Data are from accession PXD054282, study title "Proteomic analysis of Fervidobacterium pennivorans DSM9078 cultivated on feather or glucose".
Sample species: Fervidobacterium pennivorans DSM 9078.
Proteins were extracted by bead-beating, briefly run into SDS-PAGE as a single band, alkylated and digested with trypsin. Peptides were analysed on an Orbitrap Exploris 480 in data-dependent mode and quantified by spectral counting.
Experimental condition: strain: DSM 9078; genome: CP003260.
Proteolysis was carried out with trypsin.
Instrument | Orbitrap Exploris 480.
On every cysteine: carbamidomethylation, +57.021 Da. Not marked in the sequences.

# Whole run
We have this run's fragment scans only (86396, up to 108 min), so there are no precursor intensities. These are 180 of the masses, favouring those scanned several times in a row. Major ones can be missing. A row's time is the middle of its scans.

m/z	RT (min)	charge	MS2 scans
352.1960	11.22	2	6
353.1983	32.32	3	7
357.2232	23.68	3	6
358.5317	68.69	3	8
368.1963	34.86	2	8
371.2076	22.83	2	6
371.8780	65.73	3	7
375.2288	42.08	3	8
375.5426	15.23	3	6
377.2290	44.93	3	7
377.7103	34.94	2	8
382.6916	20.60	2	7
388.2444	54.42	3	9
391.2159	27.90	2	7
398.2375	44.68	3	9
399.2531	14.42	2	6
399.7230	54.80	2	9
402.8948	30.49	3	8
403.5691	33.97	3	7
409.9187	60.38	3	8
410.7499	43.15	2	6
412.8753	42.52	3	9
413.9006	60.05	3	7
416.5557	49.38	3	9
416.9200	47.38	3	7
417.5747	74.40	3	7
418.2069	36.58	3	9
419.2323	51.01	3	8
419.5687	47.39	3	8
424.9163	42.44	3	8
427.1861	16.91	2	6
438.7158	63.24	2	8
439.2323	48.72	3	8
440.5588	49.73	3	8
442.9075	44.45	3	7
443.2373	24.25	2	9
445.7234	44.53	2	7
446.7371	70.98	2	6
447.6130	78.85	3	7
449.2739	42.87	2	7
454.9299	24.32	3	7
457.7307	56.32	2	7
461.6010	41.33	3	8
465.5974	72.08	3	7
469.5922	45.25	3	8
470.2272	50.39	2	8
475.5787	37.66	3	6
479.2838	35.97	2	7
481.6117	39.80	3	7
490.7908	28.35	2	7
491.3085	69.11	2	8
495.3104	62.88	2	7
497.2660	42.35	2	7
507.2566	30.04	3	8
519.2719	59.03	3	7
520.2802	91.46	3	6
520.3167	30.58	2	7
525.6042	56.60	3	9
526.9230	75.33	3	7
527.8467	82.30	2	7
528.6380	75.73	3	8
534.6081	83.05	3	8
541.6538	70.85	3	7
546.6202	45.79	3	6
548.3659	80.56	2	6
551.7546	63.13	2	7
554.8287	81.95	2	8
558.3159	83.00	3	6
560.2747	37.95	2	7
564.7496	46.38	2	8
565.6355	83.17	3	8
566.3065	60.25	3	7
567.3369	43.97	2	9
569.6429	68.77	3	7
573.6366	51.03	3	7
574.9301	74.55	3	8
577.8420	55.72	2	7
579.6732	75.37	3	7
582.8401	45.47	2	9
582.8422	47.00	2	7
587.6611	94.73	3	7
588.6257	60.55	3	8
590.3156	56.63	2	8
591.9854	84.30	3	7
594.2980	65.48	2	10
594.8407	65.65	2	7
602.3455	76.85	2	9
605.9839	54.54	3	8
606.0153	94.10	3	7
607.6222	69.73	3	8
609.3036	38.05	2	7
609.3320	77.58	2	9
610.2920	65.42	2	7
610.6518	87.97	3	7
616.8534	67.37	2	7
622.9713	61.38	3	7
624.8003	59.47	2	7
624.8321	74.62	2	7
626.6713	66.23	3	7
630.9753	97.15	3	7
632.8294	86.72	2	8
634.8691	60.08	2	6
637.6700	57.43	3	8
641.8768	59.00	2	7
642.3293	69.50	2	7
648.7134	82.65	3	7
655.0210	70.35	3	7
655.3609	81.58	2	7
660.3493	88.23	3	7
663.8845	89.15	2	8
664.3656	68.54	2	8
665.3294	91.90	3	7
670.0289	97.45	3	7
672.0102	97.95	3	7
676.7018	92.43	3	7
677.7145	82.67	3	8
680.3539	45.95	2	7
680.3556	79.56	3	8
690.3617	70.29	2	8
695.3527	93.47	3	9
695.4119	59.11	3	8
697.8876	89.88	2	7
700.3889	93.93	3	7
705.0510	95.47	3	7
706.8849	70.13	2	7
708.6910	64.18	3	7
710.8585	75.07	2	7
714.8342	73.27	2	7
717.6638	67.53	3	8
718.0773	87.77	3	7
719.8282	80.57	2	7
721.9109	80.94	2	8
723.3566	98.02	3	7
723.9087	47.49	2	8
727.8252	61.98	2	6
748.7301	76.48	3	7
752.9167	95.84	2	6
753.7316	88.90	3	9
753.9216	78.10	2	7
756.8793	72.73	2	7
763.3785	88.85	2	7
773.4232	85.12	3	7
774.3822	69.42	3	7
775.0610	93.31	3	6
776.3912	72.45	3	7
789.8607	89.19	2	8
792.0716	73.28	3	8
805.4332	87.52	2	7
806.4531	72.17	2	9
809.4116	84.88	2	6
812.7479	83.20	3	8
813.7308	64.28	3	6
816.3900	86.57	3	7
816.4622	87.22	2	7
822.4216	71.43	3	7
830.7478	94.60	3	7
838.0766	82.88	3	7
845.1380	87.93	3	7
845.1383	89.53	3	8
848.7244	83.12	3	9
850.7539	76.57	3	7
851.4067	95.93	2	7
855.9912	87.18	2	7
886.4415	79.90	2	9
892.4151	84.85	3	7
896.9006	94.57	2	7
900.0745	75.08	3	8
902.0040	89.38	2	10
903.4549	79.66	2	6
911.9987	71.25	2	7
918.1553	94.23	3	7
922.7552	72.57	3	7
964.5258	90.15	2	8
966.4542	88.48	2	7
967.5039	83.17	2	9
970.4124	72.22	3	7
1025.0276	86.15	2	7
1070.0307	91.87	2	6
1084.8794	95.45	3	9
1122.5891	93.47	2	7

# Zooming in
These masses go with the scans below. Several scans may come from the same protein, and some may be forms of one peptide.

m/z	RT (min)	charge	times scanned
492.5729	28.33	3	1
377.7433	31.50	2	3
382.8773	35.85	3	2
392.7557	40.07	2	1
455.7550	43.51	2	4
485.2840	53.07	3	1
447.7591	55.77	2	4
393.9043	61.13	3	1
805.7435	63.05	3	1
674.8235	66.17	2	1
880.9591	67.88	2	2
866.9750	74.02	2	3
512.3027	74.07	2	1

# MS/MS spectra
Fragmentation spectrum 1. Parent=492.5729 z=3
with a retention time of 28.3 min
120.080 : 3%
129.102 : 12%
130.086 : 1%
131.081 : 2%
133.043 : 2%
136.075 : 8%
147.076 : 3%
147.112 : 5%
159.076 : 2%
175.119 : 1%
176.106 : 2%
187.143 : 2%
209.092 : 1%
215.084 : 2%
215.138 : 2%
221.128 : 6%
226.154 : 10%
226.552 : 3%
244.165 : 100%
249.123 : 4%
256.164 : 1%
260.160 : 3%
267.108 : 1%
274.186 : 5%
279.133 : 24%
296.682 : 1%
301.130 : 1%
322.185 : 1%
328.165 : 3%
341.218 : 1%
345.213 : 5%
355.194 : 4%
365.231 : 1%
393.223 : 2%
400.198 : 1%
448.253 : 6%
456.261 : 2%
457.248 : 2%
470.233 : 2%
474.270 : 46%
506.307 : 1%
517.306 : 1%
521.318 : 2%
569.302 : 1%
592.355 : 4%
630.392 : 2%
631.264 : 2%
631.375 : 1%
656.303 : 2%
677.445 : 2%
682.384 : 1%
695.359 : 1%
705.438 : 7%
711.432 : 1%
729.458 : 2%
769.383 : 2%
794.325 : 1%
Peak identities:
y1	147.112
y4	470.233
y5	569.302
y6	682.384
b2	301.130
b3	400.198
b5	631.264
b6	794.325
y1-H2O	129.102
y1-NH3	130.086
b11-H2O++	656.303
C(cam) immonium	133.043
Y immonium	136.075
Proposed sequence: HYVACYLVHEGK
Match confidence: 85%
Protein: Oligopeptide/dipeptide ABC transporter, ATP-binding protein (Ferpe_1458, H9UDD4)

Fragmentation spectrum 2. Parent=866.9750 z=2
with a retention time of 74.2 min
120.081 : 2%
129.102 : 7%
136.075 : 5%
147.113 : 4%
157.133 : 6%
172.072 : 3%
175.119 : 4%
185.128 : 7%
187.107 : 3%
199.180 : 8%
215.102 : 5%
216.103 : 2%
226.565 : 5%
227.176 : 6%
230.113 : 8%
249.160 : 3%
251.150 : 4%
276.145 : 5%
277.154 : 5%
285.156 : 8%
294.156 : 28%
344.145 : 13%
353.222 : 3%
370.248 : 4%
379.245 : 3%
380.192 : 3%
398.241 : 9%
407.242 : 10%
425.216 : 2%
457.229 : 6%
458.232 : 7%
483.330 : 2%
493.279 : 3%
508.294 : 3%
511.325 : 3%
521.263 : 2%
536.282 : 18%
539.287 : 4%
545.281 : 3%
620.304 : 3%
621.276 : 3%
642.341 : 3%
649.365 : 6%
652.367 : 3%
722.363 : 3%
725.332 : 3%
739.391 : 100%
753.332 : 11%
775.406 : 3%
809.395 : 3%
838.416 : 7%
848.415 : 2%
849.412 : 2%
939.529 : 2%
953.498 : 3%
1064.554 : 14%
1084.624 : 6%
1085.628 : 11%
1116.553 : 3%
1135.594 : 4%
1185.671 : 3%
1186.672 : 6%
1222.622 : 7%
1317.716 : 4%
Peak identities:
y1	175.119
y4	545.281
y5	642.341
y6	739.391
y9	1064.554
y10	1135.594
y11	1222.622
b2	227.176
b4	398.241
b5	511.325
y6-NH3	722.363
y12-H2O	1317.716
b7-NH3	652.367
a2	199.180
a5	483.330
internal IGN	285.156
Proposed sequence: IIGNISAPIDPPPICR
Match confidence: 99%
Protein: Oligopeptide/dipeptide ABC transporter, ATP-binding protein (Ferpe_1458, H9UDD4)

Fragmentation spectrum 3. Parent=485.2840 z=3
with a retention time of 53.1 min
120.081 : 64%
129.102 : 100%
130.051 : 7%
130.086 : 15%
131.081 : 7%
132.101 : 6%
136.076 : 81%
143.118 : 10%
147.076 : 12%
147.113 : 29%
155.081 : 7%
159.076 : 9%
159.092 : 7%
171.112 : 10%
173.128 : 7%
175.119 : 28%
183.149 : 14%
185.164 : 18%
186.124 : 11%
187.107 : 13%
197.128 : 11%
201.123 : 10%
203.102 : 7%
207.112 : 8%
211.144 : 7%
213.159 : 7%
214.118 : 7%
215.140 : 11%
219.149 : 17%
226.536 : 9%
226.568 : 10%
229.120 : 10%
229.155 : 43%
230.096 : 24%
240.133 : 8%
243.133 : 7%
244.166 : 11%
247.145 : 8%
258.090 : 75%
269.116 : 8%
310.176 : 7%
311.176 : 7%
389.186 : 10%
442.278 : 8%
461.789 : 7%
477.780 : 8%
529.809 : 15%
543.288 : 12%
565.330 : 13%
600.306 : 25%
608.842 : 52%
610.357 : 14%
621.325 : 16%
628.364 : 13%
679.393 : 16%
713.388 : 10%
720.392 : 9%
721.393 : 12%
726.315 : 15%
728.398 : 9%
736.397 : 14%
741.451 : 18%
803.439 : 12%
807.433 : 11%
Peak identities:
y1	147.113
y6	543.288
y7	600.306
y8	713.388
b2	186.124
b6	628.364
b7	741.451
y1-H2O	129.102
y1-NH3	130.086
y2-NH3	187.107
b6-H2O	610.357
Proposed sequence: KGEIISILGPNGAGK
Match confidence: 90%
Protein: ABC-type multidrug transport system, ATPase component (Ferpe_0958, H9UC25)

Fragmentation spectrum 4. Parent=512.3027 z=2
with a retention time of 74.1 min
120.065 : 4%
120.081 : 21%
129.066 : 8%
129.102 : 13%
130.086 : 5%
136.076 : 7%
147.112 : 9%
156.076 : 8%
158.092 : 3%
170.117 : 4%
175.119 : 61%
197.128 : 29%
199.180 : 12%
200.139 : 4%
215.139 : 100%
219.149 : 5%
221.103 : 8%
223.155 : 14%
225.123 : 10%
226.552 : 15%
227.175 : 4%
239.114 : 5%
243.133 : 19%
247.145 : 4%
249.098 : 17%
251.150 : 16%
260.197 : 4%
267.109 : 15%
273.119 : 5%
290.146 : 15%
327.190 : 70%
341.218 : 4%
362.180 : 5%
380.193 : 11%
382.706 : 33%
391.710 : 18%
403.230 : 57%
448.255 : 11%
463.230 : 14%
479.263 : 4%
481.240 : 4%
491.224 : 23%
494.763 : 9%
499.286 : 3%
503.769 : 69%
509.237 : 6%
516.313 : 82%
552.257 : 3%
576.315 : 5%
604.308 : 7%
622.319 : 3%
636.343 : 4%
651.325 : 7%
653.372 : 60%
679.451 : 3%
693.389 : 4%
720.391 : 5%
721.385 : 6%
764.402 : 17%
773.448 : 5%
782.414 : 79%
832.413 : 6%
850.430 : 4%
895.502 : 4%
Peak identities:
y1	147.112
y2	260.197
y6	773.448
b2	251.150
b4	552.257
b5	651.325
b6	764.402
b6++	382.706
y1-H2O	129.102
y1-NH3	130.086
a2	223.155
Proposed sequence: HLWDVILK
Match confidence: 90%
Protein: ABC-type multidrug transport system, ATPase component (Ferpe_0958, H9UC25)

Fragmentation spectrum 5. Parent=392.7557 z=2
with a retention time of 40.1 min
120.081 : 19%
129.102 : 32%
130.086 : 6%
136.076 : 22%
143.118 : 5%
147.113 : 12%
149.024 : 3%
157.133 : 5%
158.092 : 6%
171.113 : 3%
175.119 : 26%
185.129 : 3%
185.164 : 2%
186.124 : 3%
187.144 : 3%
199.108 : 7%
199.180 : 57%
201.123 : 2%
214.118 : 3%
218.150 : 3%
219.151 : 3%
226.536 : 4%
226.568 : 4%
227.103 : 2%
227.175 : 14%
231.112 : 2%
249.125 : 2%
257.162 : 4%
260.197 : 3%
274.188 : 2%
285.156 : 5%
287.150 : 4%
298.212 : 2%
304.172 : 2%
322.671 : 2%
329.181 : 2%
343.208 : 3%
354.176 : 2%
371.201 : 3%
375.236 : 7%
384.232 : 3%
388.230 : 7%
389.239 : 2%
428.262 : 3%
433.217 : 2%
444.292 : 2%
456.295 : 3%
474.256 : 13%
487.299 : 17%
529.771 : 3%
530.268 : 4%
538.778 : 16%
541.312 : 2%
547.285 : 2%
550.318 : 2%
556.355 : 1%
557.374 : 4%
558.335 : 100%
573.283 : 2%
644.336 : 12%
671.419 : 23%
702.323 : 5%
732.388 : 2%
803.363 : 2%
Peak identities:
y1	175.119
y2	274.188
y3	388.230
y4	487.299
y5	558.335
y6	671.419
b2	227.175
b3	298.212
y1-NH3	158.092
y2-NH3	257.162
y3-NH3	371.201
y5-NH3	541.312
a2	199.180
internal AV-CO	143.118
internal LA-CO	157.133
internal AV	171.113
internal LA	185.129
internal VN-CO	186.124
internal VN	214.118
internal AVN	285.156
Proposed sequence: LLAVNVR
Match confidence: 99%
Protein: ABC-type multidrug transport system, ATPase component (Ferpe_0958, H9UC25)

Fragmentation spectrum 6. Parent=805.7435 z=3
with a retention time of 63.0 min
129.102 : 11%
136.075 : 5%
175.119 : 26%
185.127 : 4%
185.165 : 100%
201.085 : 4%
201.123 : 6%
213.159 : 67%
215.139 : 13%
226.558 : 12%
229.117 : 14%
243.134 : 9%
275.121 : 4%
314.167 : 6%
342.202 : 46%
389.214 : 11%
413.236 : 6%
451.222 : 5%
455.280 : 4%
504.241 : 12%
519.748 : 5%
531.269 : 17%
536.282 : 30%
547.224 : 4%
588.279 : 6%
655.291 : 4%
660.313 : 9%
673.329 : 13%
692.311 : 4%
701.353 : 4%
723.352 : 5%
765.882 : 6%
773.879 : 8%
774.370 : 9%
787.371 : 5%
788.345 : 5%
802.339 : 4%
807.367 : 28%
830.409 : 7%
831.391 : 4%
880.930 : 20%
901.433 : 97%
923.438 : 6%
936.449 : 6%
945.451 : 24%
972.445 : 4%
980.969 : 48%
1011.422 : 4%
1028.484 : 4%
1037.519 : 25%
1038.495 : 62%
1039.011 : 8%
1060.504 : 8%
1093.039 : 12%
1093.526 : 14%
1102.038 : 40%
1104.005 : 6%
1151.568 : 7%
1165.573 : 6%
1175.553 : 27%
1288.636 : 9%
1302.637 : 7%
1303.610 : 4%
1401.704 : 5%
Peak identities:
y1	175.119
y4	536.282
y7	901.433
y7++	451.222
y8	1038.495
y8++	519.748
y9	1175.553
y9++	588.279
y10	1288.636
y12++	765.882
y13++	830.409
y14++	880.930
y15++	945.451
y16++	980.969
y17++	1037.519
y18++	1102.038
y19++	1151.568
b2	213.159
b3	342.202
b4	455.280
y15-H2O++	936.449
y18-NH3++	1093.526
a2	185.165
internal LA	185.127
internal AE	201.085
internal VE-CO	201.123
internal EL-CO	215.139
internal VE	229.117
internal EL	243.134
internal VELA	413.236
Y immonium	136.075
Proposed sequence: IVELAETEELLHHPMHPYTR
Match confidence: 99%
Protein: Oligopeptide/dipeptide ABC transporter, ATP-binding protein (Ferpe_1458, H9UDD4)

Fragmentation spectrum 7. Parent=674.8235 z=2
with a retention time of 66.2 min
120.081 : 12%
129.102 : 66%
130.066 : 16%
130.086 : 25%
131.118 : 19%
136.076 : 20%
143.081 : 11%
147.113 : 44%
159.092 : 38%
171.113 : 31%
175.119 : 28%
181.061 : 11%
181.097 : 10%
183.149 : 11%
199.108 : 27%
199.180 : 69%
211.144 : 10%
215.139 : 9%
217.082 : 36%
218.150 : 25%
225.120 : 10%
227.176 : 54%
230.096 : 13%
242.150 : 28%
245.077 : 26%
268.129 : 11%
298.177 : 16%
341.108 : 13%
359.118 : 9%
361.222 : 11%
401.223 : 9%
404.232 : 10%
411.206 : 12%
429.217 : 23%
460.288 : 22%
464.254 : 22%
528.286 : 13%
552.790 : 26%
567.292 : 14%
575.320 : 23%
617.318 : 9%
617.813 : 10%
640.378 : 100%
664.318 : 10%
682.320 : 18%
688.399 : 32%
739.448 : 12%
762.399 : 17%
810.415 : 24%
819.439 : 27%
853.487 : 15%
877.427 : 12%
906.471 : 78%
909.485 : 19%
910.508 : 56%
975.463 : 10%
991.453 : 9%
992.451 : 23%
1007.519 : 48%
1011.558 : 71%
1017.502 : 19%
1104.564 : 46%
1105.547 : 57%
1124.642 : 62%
Peak identities:
y1	175.119
y3	361.222
y4	460.288
y5	575.320
y6	688.399
y7	819.439
y8	906.471
y9	1007.519
y10	1104.564
y10++	552.790
b2	245.077
y7-H2O++	401.223
a2	217.082
Proposed sequence: DEPTSMLDVSVR
Match confidence: 99%
Protein: Oligopeptide/dipeptide ABC transporter, ATP-binding protein (Ferpe_1458, H9UDD4)

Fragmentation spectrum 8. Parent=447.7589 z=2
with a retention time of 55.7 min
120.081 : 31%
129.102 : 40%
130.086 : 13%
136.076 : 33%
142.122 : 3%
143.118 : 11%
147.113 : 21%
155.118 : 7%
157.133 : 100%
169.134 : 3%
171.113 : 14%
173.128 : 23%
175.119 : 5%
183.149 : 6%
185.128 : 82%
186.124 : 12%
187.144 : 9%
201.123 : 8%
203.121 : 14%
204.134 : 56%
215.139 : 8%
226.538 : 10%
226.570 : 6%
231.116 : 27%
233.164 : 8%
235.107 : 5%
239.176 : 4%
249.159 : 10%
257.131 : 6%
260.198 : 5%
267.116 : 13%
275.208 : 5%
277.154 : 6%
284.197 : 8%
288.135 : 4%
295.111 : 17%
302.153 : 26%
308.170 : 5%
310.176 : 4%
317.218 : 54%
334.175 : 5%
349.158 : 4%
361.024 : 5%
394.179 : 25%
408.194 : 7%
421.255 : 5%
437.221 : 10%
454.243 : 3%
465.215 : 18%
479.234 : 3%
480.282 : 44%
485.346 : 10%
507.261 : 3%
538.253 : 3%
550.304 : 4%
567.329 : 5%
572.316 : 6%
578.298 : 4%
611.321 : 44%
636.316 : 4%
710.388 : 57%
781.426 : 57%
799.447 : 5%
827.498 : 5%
Peak identities:
y1	147.113
y2	204.134
y3	317.218
y4	480.282
y5	611.321
y6	710.388
y7	781.426
b2	185.128
b3	284.197
b5	578.298
y1-H2O	129.102
y1-NH3	130.086
y2-H2O	186.124
a2	157.133
a5	550.304
internal AV-CO	143.118
internal AV	171.113
internal VM-CO	203.121
internal VM	231.116
internal YL-CO	249.159
internal MY-CO	267.116
internal YL	277.154
internal MY	295.111
internal AVM	302.153
internal YLG	334.175
internal VMY	394.179
internal MYL	408.194
internal AVMY	465.215
internal VMYL	507.261
Y immonium	136.076
Proposed sequence: IAVMYLGK
Match confidence: 75%
Alternatives: LAVMYLGK - 20%
Protein: Oligopeptide/dipeptide ABC transporter, ATP-binding protein (Ferpe_1458, H9UDD4)

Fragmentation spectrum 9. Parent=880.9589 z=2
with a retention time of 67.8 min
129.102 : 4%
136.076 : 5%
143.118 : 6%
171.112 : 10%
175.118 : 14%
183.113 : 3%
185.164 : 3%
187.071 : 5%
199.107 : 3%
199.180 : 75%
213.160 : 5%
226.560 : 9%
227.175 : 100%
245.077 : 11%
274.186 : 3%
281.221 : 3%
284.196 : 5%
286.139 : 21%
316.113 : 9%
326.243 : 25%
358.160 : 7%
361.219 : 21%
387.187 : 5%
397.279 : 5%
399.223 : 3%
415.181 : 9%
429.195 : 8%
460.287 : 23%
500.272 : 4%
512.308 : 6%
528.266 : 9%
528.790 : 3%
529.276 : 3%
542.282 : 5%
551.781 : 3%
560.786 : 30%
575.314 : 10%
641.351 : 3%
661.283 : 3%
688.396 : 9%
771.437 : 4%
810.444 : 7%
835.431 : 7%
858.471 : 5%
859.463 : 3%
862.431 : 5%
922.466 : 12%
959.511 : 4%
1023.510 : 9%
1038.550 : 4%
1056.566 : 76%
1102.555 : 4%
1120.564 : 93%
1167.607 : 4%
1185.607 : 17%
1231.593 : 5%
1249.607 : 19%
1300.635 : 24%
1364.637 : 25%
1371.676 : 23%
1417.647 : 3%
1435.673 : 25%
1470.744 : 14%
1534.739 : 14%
Compared with scan 7, the neutral mass is about 412.27 Da heavier. The peaks in common include scan 7's y1, y3, y4, y5 and y6.
Peak identities:
y1	175.118
y2	274.186
y3	361.219
y4	460.287
y5	575.314
y6	688.396
y7	835.431
y8	922.466
y9	1023.510
y10	1120.564
y10++	560.786
y11	1249.607
y12	1364.637
y13	1435.673
y14	1534.739
b2	227.175
b3	326.243
b4	397.279
b5	512.308
b6	641.351
y7-CH4SO	771.437
y8-CH4SO	858.471
y9-CH4SO	959.511
y10-CH4SO	1056.566
y10-H2O	1102.555
y10-CH4SO++	528.790
y10-H2O++	551.781
y11-CH4SO	1185.607
y11-H2O	1231.593
y12-CH4SO	1300.635
y13-CH4SO	1371.676
y14-CH4SO	1470.744
a2	199.180
internal VA-CO	143.118
internal VA	171.112
internal IV-CO	185.164
internal AD	187.071
internal PT	199.107
internal IV	213.160
internal DE	245.077
internal IVA	284.196
internal VAD	286.139
internal ADE	316.113
internal IVAD	399.223
internal VADE	415.181
internal PTSM[Oxidation]LD	661.283
Proposed sequence: LIVADEPTSM[Oxidation]LDVSVR
Match confidence: 99%
Protein: Oligopeptide/dipeptide ABC transporter, ATP-binding protein (Ferpe_1458, H9UDD4)

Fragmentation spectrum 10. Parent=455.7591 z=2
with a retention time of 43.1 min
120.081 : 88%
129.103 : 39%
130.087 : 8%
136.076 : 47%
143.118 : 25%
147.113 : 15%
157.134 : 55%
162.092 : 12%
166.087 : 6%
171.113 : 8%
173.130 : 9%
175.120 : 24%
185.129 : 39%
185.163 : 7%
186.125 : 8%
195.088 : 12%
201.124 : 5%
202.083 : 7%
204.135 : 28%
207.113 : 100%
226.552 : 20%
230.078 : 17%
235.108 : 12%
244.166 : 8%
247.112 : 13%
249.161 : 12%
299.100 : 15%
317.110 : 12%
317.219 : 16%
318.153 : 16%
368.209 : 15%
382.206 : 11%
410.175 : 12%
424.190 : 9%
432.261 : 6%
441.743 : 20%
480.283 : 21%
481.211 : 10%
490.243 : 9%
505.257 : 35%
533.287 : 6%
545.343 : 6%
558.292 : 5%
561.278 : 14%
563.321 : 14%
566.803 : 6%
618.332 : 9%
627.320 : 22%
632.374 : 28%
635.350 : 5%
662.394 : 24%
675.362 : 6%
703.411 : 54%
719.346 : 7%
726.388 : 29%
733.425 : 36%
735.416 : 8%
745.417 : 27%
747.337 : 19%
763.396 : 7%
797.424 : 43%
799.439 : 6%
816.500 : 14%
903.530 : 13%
Peak identities:
y1	147.113
y2	204.135
y3	317.219
y4	480.283
y5	627.320
y6	726.388
y7	797.424
b2	185.129
y1-H2O	129.103
y1-NH3	130.087
y2-H2O	186.125
y5-CH4SO	563.321
y6-CH4SO	662.394
y7-CH4SO	733.425
a2	157.134
internal VM[Oxidation]Y	410.175
internal M[Oxidation]YL	424.190
internal AVM[Oxidation]Y	481.211
Y immonium	136.076
Proposed sequence: IAVM[Oxidation]YLGK
Match confidence: 75%
Alternatives: LAVM[Oxidation]YLGK - 20%
Protein: Oligopeptide/dipeptide ABC transporter, ATP-binding protein (Ferpe_1458, H9UDD4)

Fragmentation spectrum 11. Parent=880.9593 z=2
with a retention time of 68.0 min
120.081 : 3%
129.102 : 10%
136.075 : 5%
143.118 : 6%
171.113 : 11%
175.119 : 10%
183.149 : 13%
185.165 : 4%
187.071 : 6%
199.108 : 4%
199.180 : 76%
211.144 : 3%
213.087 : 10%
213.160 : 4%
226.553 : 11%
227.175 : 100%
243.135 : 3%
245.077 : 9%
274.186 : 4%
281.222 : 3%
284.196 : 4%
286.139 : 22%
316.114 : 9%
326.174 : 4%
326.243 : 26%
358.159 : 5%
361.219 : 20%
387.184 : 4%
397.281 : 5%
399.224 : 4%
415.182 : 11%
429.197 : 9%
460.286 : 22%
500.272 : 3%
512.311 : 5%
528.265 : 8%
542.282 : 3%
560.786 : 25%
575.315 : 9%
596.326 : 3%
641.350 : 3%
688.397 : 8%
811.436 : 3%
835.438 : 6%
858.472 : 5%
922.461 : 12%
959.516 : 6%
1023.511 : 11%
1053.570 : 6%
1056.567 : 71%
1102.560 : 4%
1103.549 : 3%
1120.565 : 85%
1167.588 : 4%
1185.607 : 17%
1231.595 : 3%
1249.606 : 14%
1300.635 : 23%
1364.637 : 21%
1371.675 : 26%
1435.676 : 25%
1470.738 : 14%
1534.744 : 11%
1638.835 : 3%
Same precursor as scan 9 and at about the same time. Shared peaks include scan 9's y8, y9, y10, y10++, y11, y12, y13 and y14.
Peak identities:
y1	175.119
y2	274.186
y3	361.219
y4	460.286
y5	575.315
y6	688.397
y7	835.438
y8	922.461
y9	1023.511
y10	1120.565
y10++	560.786
y11	1249.606
y12	1364.637
y13	1435.676
y14	1534.744
b2	227.175
b3	326.243
b4	397.281
b5	512.311
b6	641.350
y8-CH4SO	858.472
y9-CH4SO	959.516
y10-CH4SO	1056.567
y10-H2O	1102.560
y10-NH3	1103.549
y11-CH4SO	1185.607
y11-H2O	1231.595
y12-CH4SO	1300.635
y13-CH4SO	1371.675
y14-CH4SO	1470.738
a2	199.180
internal VA-CO	143.118
internal VA	171.113
internal IV-CO	185.165
internal AD	187.071
internal PT	199.108
internal IV	213.160
internal DE	245.077
internal IVA	284.196
internal VAD	286.139
internal ADE	316.114
internal IVAD	399.224
internal VADE	415.182
Proposed sequence: LIVADEPTSM[Oxidation]LDVSVR
Match confidence: 99%
Protein: Oligopeptide/dipeptide ABC transporter, ATP-binding protein (Ferpe_1458, H9UDD4)

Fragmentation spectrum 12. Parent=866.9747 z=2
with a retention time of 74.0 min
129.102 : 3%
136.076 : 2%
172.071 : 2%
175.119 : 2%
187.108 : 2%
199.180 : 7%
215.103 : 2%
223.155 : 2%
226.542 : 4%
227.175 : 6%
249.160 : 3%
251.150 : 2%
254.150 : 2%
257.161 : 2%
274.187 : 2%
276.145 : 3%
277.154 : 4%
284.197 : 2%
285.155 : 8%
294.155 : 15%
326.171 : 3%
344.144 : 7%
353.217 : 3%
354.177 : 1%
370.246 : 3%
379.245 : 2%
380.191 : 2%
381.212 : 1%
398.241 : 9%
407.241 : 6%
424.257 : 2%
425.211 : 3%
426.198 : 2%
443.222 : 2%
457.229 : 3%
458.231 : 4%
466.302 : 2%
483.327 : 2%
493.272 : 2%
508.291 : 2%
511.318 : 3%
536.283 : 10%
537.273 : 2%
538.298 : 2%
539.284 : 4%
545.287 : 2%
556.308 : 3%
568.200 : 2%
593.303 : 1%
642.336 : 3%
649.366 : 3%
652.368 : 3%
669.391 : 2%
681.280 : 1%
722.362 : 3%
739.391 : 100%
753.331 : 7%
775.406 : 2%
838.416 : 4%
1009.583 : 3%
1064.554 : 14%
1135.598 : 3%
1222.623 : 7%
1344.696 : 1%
Same precursor as scan 2 and at about the same time. Shared peaks include that scan's b5, y1, y4, y5, y6, y9, y10 and y11.
Peak identities:
y1	175.119
y4	545.287
y5	642.336
y6	739.391
y9	1064.554
y10	1135.598
y11	1222.623
b2	227.175
b3	284.197
b4	398.241
b5	511.318
b7	669.391
y6-NH3	722.362
b4-NH3	381.212
b7-NH3	652.368
a2	199.180
a4	370.246
a5	483.327
internal GN	172.071
internal IGN	285.155
internal PID	326.171
Proposed sequence: IIGNISAPIDPPPICR
Match confidence: 99%
Protein: Oligopeptide/dipeptide ABC transporter, ATP-binding protein (Ferpe_1458, H9UDD4)

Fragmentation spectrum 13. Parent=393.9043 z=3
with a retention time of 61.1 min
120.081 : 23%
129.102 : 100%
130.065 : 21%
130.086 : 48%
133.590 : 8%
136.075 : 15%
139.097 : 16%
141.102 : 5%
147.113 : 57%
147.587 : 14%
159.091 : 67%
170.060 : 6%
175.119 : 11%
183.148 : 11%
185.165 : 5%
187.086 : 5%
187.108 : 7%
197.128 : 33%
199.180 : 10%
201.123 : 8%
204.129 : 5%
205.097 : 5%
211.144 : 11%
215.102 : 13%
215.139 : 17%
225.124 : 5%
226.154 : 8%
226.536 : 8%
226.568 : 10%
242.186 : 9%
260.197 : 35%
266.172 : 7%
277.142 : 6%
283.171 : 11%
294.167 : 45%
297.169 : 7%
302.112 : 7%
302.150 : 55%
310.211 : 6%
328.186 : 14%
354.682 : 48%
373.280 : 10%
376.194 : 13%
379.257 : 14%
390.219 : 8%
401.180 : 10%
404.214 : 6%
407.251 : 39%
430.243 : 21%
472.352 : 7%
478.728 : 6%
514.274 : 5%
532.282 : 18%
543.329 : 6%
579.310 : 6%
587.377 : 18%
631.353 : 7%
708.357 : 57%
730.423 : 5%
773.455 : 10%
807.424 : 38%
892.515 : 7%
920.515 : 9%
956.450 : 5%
Relative to scan 4, the neutral mass is about 156.10 Da heavier. The peaks in common include scan 4's y1, y2 and y6. Shifted by that mass: that scan's b2 to 407.251 (b3 here), b4 to 708.357 (b5 here), b5 to 807.424 (b6 here), b6 to 920.515 (b7 here).
Peak identities:
y1	147.113
y2	260.197
y3	373.280
y4	472.352
y5	587.377
y6	773.455
b2	294.167
b2++	147.587
b3	407.251
b3++	204.129
b4++	297.169
b5	708.357
b5++	354.682
b6	807.424
b6++	404.214
b7	920.515
y1-H2O	129.102
y1-NH3	130.086
y2-H2O	242.186
b2-NH3	277.142
a2	266.172
a3	379.257
a7	892.515
internal DV-CO	187.108
internal DV	215.102
internal WD	302.112
internal DVI	328.186
internal WDV	401.180
W immonium	159.091
Proposed sequence: RHLWDVILK
Match confidence: 99%
Protein: ABC-type multidrug transport system, ATPase component (Ferpe_0958, H9UC25)

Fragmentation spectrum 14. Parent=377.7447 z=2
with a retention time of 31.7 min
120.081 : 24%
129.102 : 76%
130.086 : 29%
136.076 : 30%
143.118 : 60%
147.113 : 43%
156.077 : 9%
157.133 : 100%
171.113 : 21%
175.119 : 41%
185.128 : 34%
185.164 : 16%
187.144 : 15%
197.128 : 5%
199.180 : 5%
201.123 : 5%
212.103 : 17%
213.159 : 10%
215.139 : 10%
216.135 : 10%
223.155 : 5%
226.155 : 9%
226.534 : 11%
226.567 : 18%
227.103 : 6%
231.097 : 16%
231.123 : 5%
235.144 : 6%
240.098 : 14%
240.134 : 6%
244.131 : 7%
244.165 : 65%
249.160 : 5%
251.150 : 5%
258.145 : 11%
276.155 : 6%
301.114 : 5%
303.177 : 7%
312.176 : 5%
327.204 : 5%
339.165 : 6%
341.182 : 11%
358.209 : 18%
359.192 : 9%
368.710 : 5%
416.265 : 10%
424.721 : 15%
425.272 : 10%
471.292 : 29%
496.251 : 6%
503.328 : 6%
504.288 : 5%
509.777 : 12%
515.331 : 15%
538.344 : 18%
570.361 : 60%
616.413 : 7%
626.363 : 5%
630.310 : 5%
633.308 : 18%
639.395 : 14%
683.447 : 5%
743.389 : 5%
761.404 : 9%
Peak identities:
y1	147.113
y2	244.165
y3	358.209
y4	471.292
y5	570.361
y6	683.447
b2	185.128
y1-H2O	129.102
y1-NH3	130.086
y2-H2O	226.155
y3-NH3	341.182
a2	157.133
internal VLN	327.204
Proposed sequence: ALVLNPK
Match confidence: 99%
Protein: Oligopeptide/dipeptide ABC transporter, ATP-binding protein (Ferpe_1458, H9UDD4)

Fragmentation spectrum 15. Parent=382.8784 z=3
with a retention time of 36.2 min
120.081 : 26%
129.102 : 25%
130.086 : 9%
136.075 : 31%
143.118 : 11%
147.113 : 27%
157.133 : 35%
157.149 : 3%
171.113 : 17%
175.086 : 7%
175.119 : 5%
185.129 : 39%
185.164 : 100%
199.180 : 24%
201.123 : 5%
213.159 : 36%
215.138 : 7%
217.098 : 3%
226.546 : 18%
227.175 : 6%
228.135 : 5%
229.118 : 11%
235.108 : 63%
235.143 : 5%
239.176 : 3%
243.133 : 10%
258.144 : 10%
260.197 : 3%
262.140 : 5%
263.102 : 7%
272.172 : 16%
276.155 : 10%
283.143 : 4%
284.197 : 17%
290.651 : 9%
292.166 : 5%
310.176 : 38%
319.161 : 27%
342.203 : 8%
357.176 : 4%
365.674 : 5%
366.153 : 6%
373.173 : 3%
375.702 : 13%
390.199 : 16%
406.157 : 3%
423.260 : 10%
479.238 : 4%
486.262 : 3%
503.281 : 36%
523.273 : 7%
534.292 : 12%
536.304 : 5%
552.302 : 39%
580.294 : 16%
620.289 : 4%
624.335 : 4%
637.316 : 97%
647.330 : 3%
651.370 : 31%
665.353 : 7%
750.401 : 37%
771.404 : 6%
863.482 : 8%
Peak identities:
y1	147.113
y2	276.155
y5	624.335
y6	771.404
b2	213.159
y1-H2O	129.102
y1-NH3	130.086
y2-H2O	258.144
a2	185.164
F immonium	120.081
Y immonium	136.075
Proposed sequence: IVYFGKYEK
Match confidence: 98%
Protein: ABC-type multidrug transport system, ATPase component (Ferpe_0958, H9UC25)
Probably mixed in: LAVLLGGGGHPR, charge 3, m/z 382.90; its peaks: y1 175.119, b2 185.129, y2 272.172, b3 284.197, y5 523.273, y6 580.294, y7 637.316, y8 750.401, y9 863.482

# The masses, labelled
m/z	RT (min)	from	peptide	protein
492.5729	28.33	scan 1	HYVACYLVHEGK	Oligopeptide/dipeptide ABC transporter, ATP-binding protein (H9UDD4)
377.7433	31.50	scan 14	ALVLNPK	Oligopeptide/dipeptide ABC transporter, ATP-binding protein (H9UDD4)
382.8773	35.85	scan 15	IVYFGKYEK	ABC-type multidrug transport system, ATPase component (H9UC25)
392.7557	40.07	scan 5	LLAVNVR	ABC-type multidrug transport system, ATPase component (H9UC25)
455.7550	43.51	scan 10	IAVM[Oxidation]YLGK (I or L uncertain)	Oligopeptide/dipeptide ABC transporter, ATP-binding protein (H9UDD4)
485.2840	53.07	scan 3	KGEIISILGPNGAGK	ABC-type multidrug transport system, ATPase component (H9UC25)
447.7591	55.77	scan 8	IAVMYLGK (I or L uncertain)	Oligopeptide/dipeptide ABC transporter, ATP-binding protein (H9UDD4)
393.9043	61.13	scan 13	RHLWDVILK	ABC-type multidrug transport system, ATPase component (H9UC25)
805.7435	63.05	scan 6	IVELAETEELLHHPMHPYTR	Oligopeptide/dipeptide ABC transporter, ATP-binding protein (H9UDD4)
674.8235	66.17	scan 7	DEPTSMLDVSVR	Oligopeptide/dipeptide ABC transporter, ATP-binding protein (H9UDD4)
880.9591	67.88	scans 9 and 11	LIVADEPTSM[Oxidation]LDVSVR	Oligopeptide/dipeptide ABC transporter, ATP-binding protein (H9UDD4)
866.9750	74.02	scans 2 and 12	IIGNISAPIDPPPICR	Oligopeptide/dipeptide ABC transporter, ATP-binding protein (H9UDD4)
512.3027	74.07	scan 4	HLWDVILK	ABC-type multidrug transport system, ATPase component (H9UC25)

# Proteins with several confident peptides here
- Scans 1, 2, 6, 7, 8, 9, 10, 11, 12 and 14: 7 peptides of Oligopeptide/dipeptide ABC transporter, ATP-binding protein (Ferpe_1458, H9UDD4). These scans cover residues 172-194, 229-256, 276-291 and 318-329 of its 331 residues.
- Scans 3, 4, 5, 13 and 15: 5 peptides of ABC-type multidrug transport system, ATPase component (Ferpe_0958, H9UC25). These scans cover residues 32-46, 64-72, 169-177 and 265-271 of its 293 residues.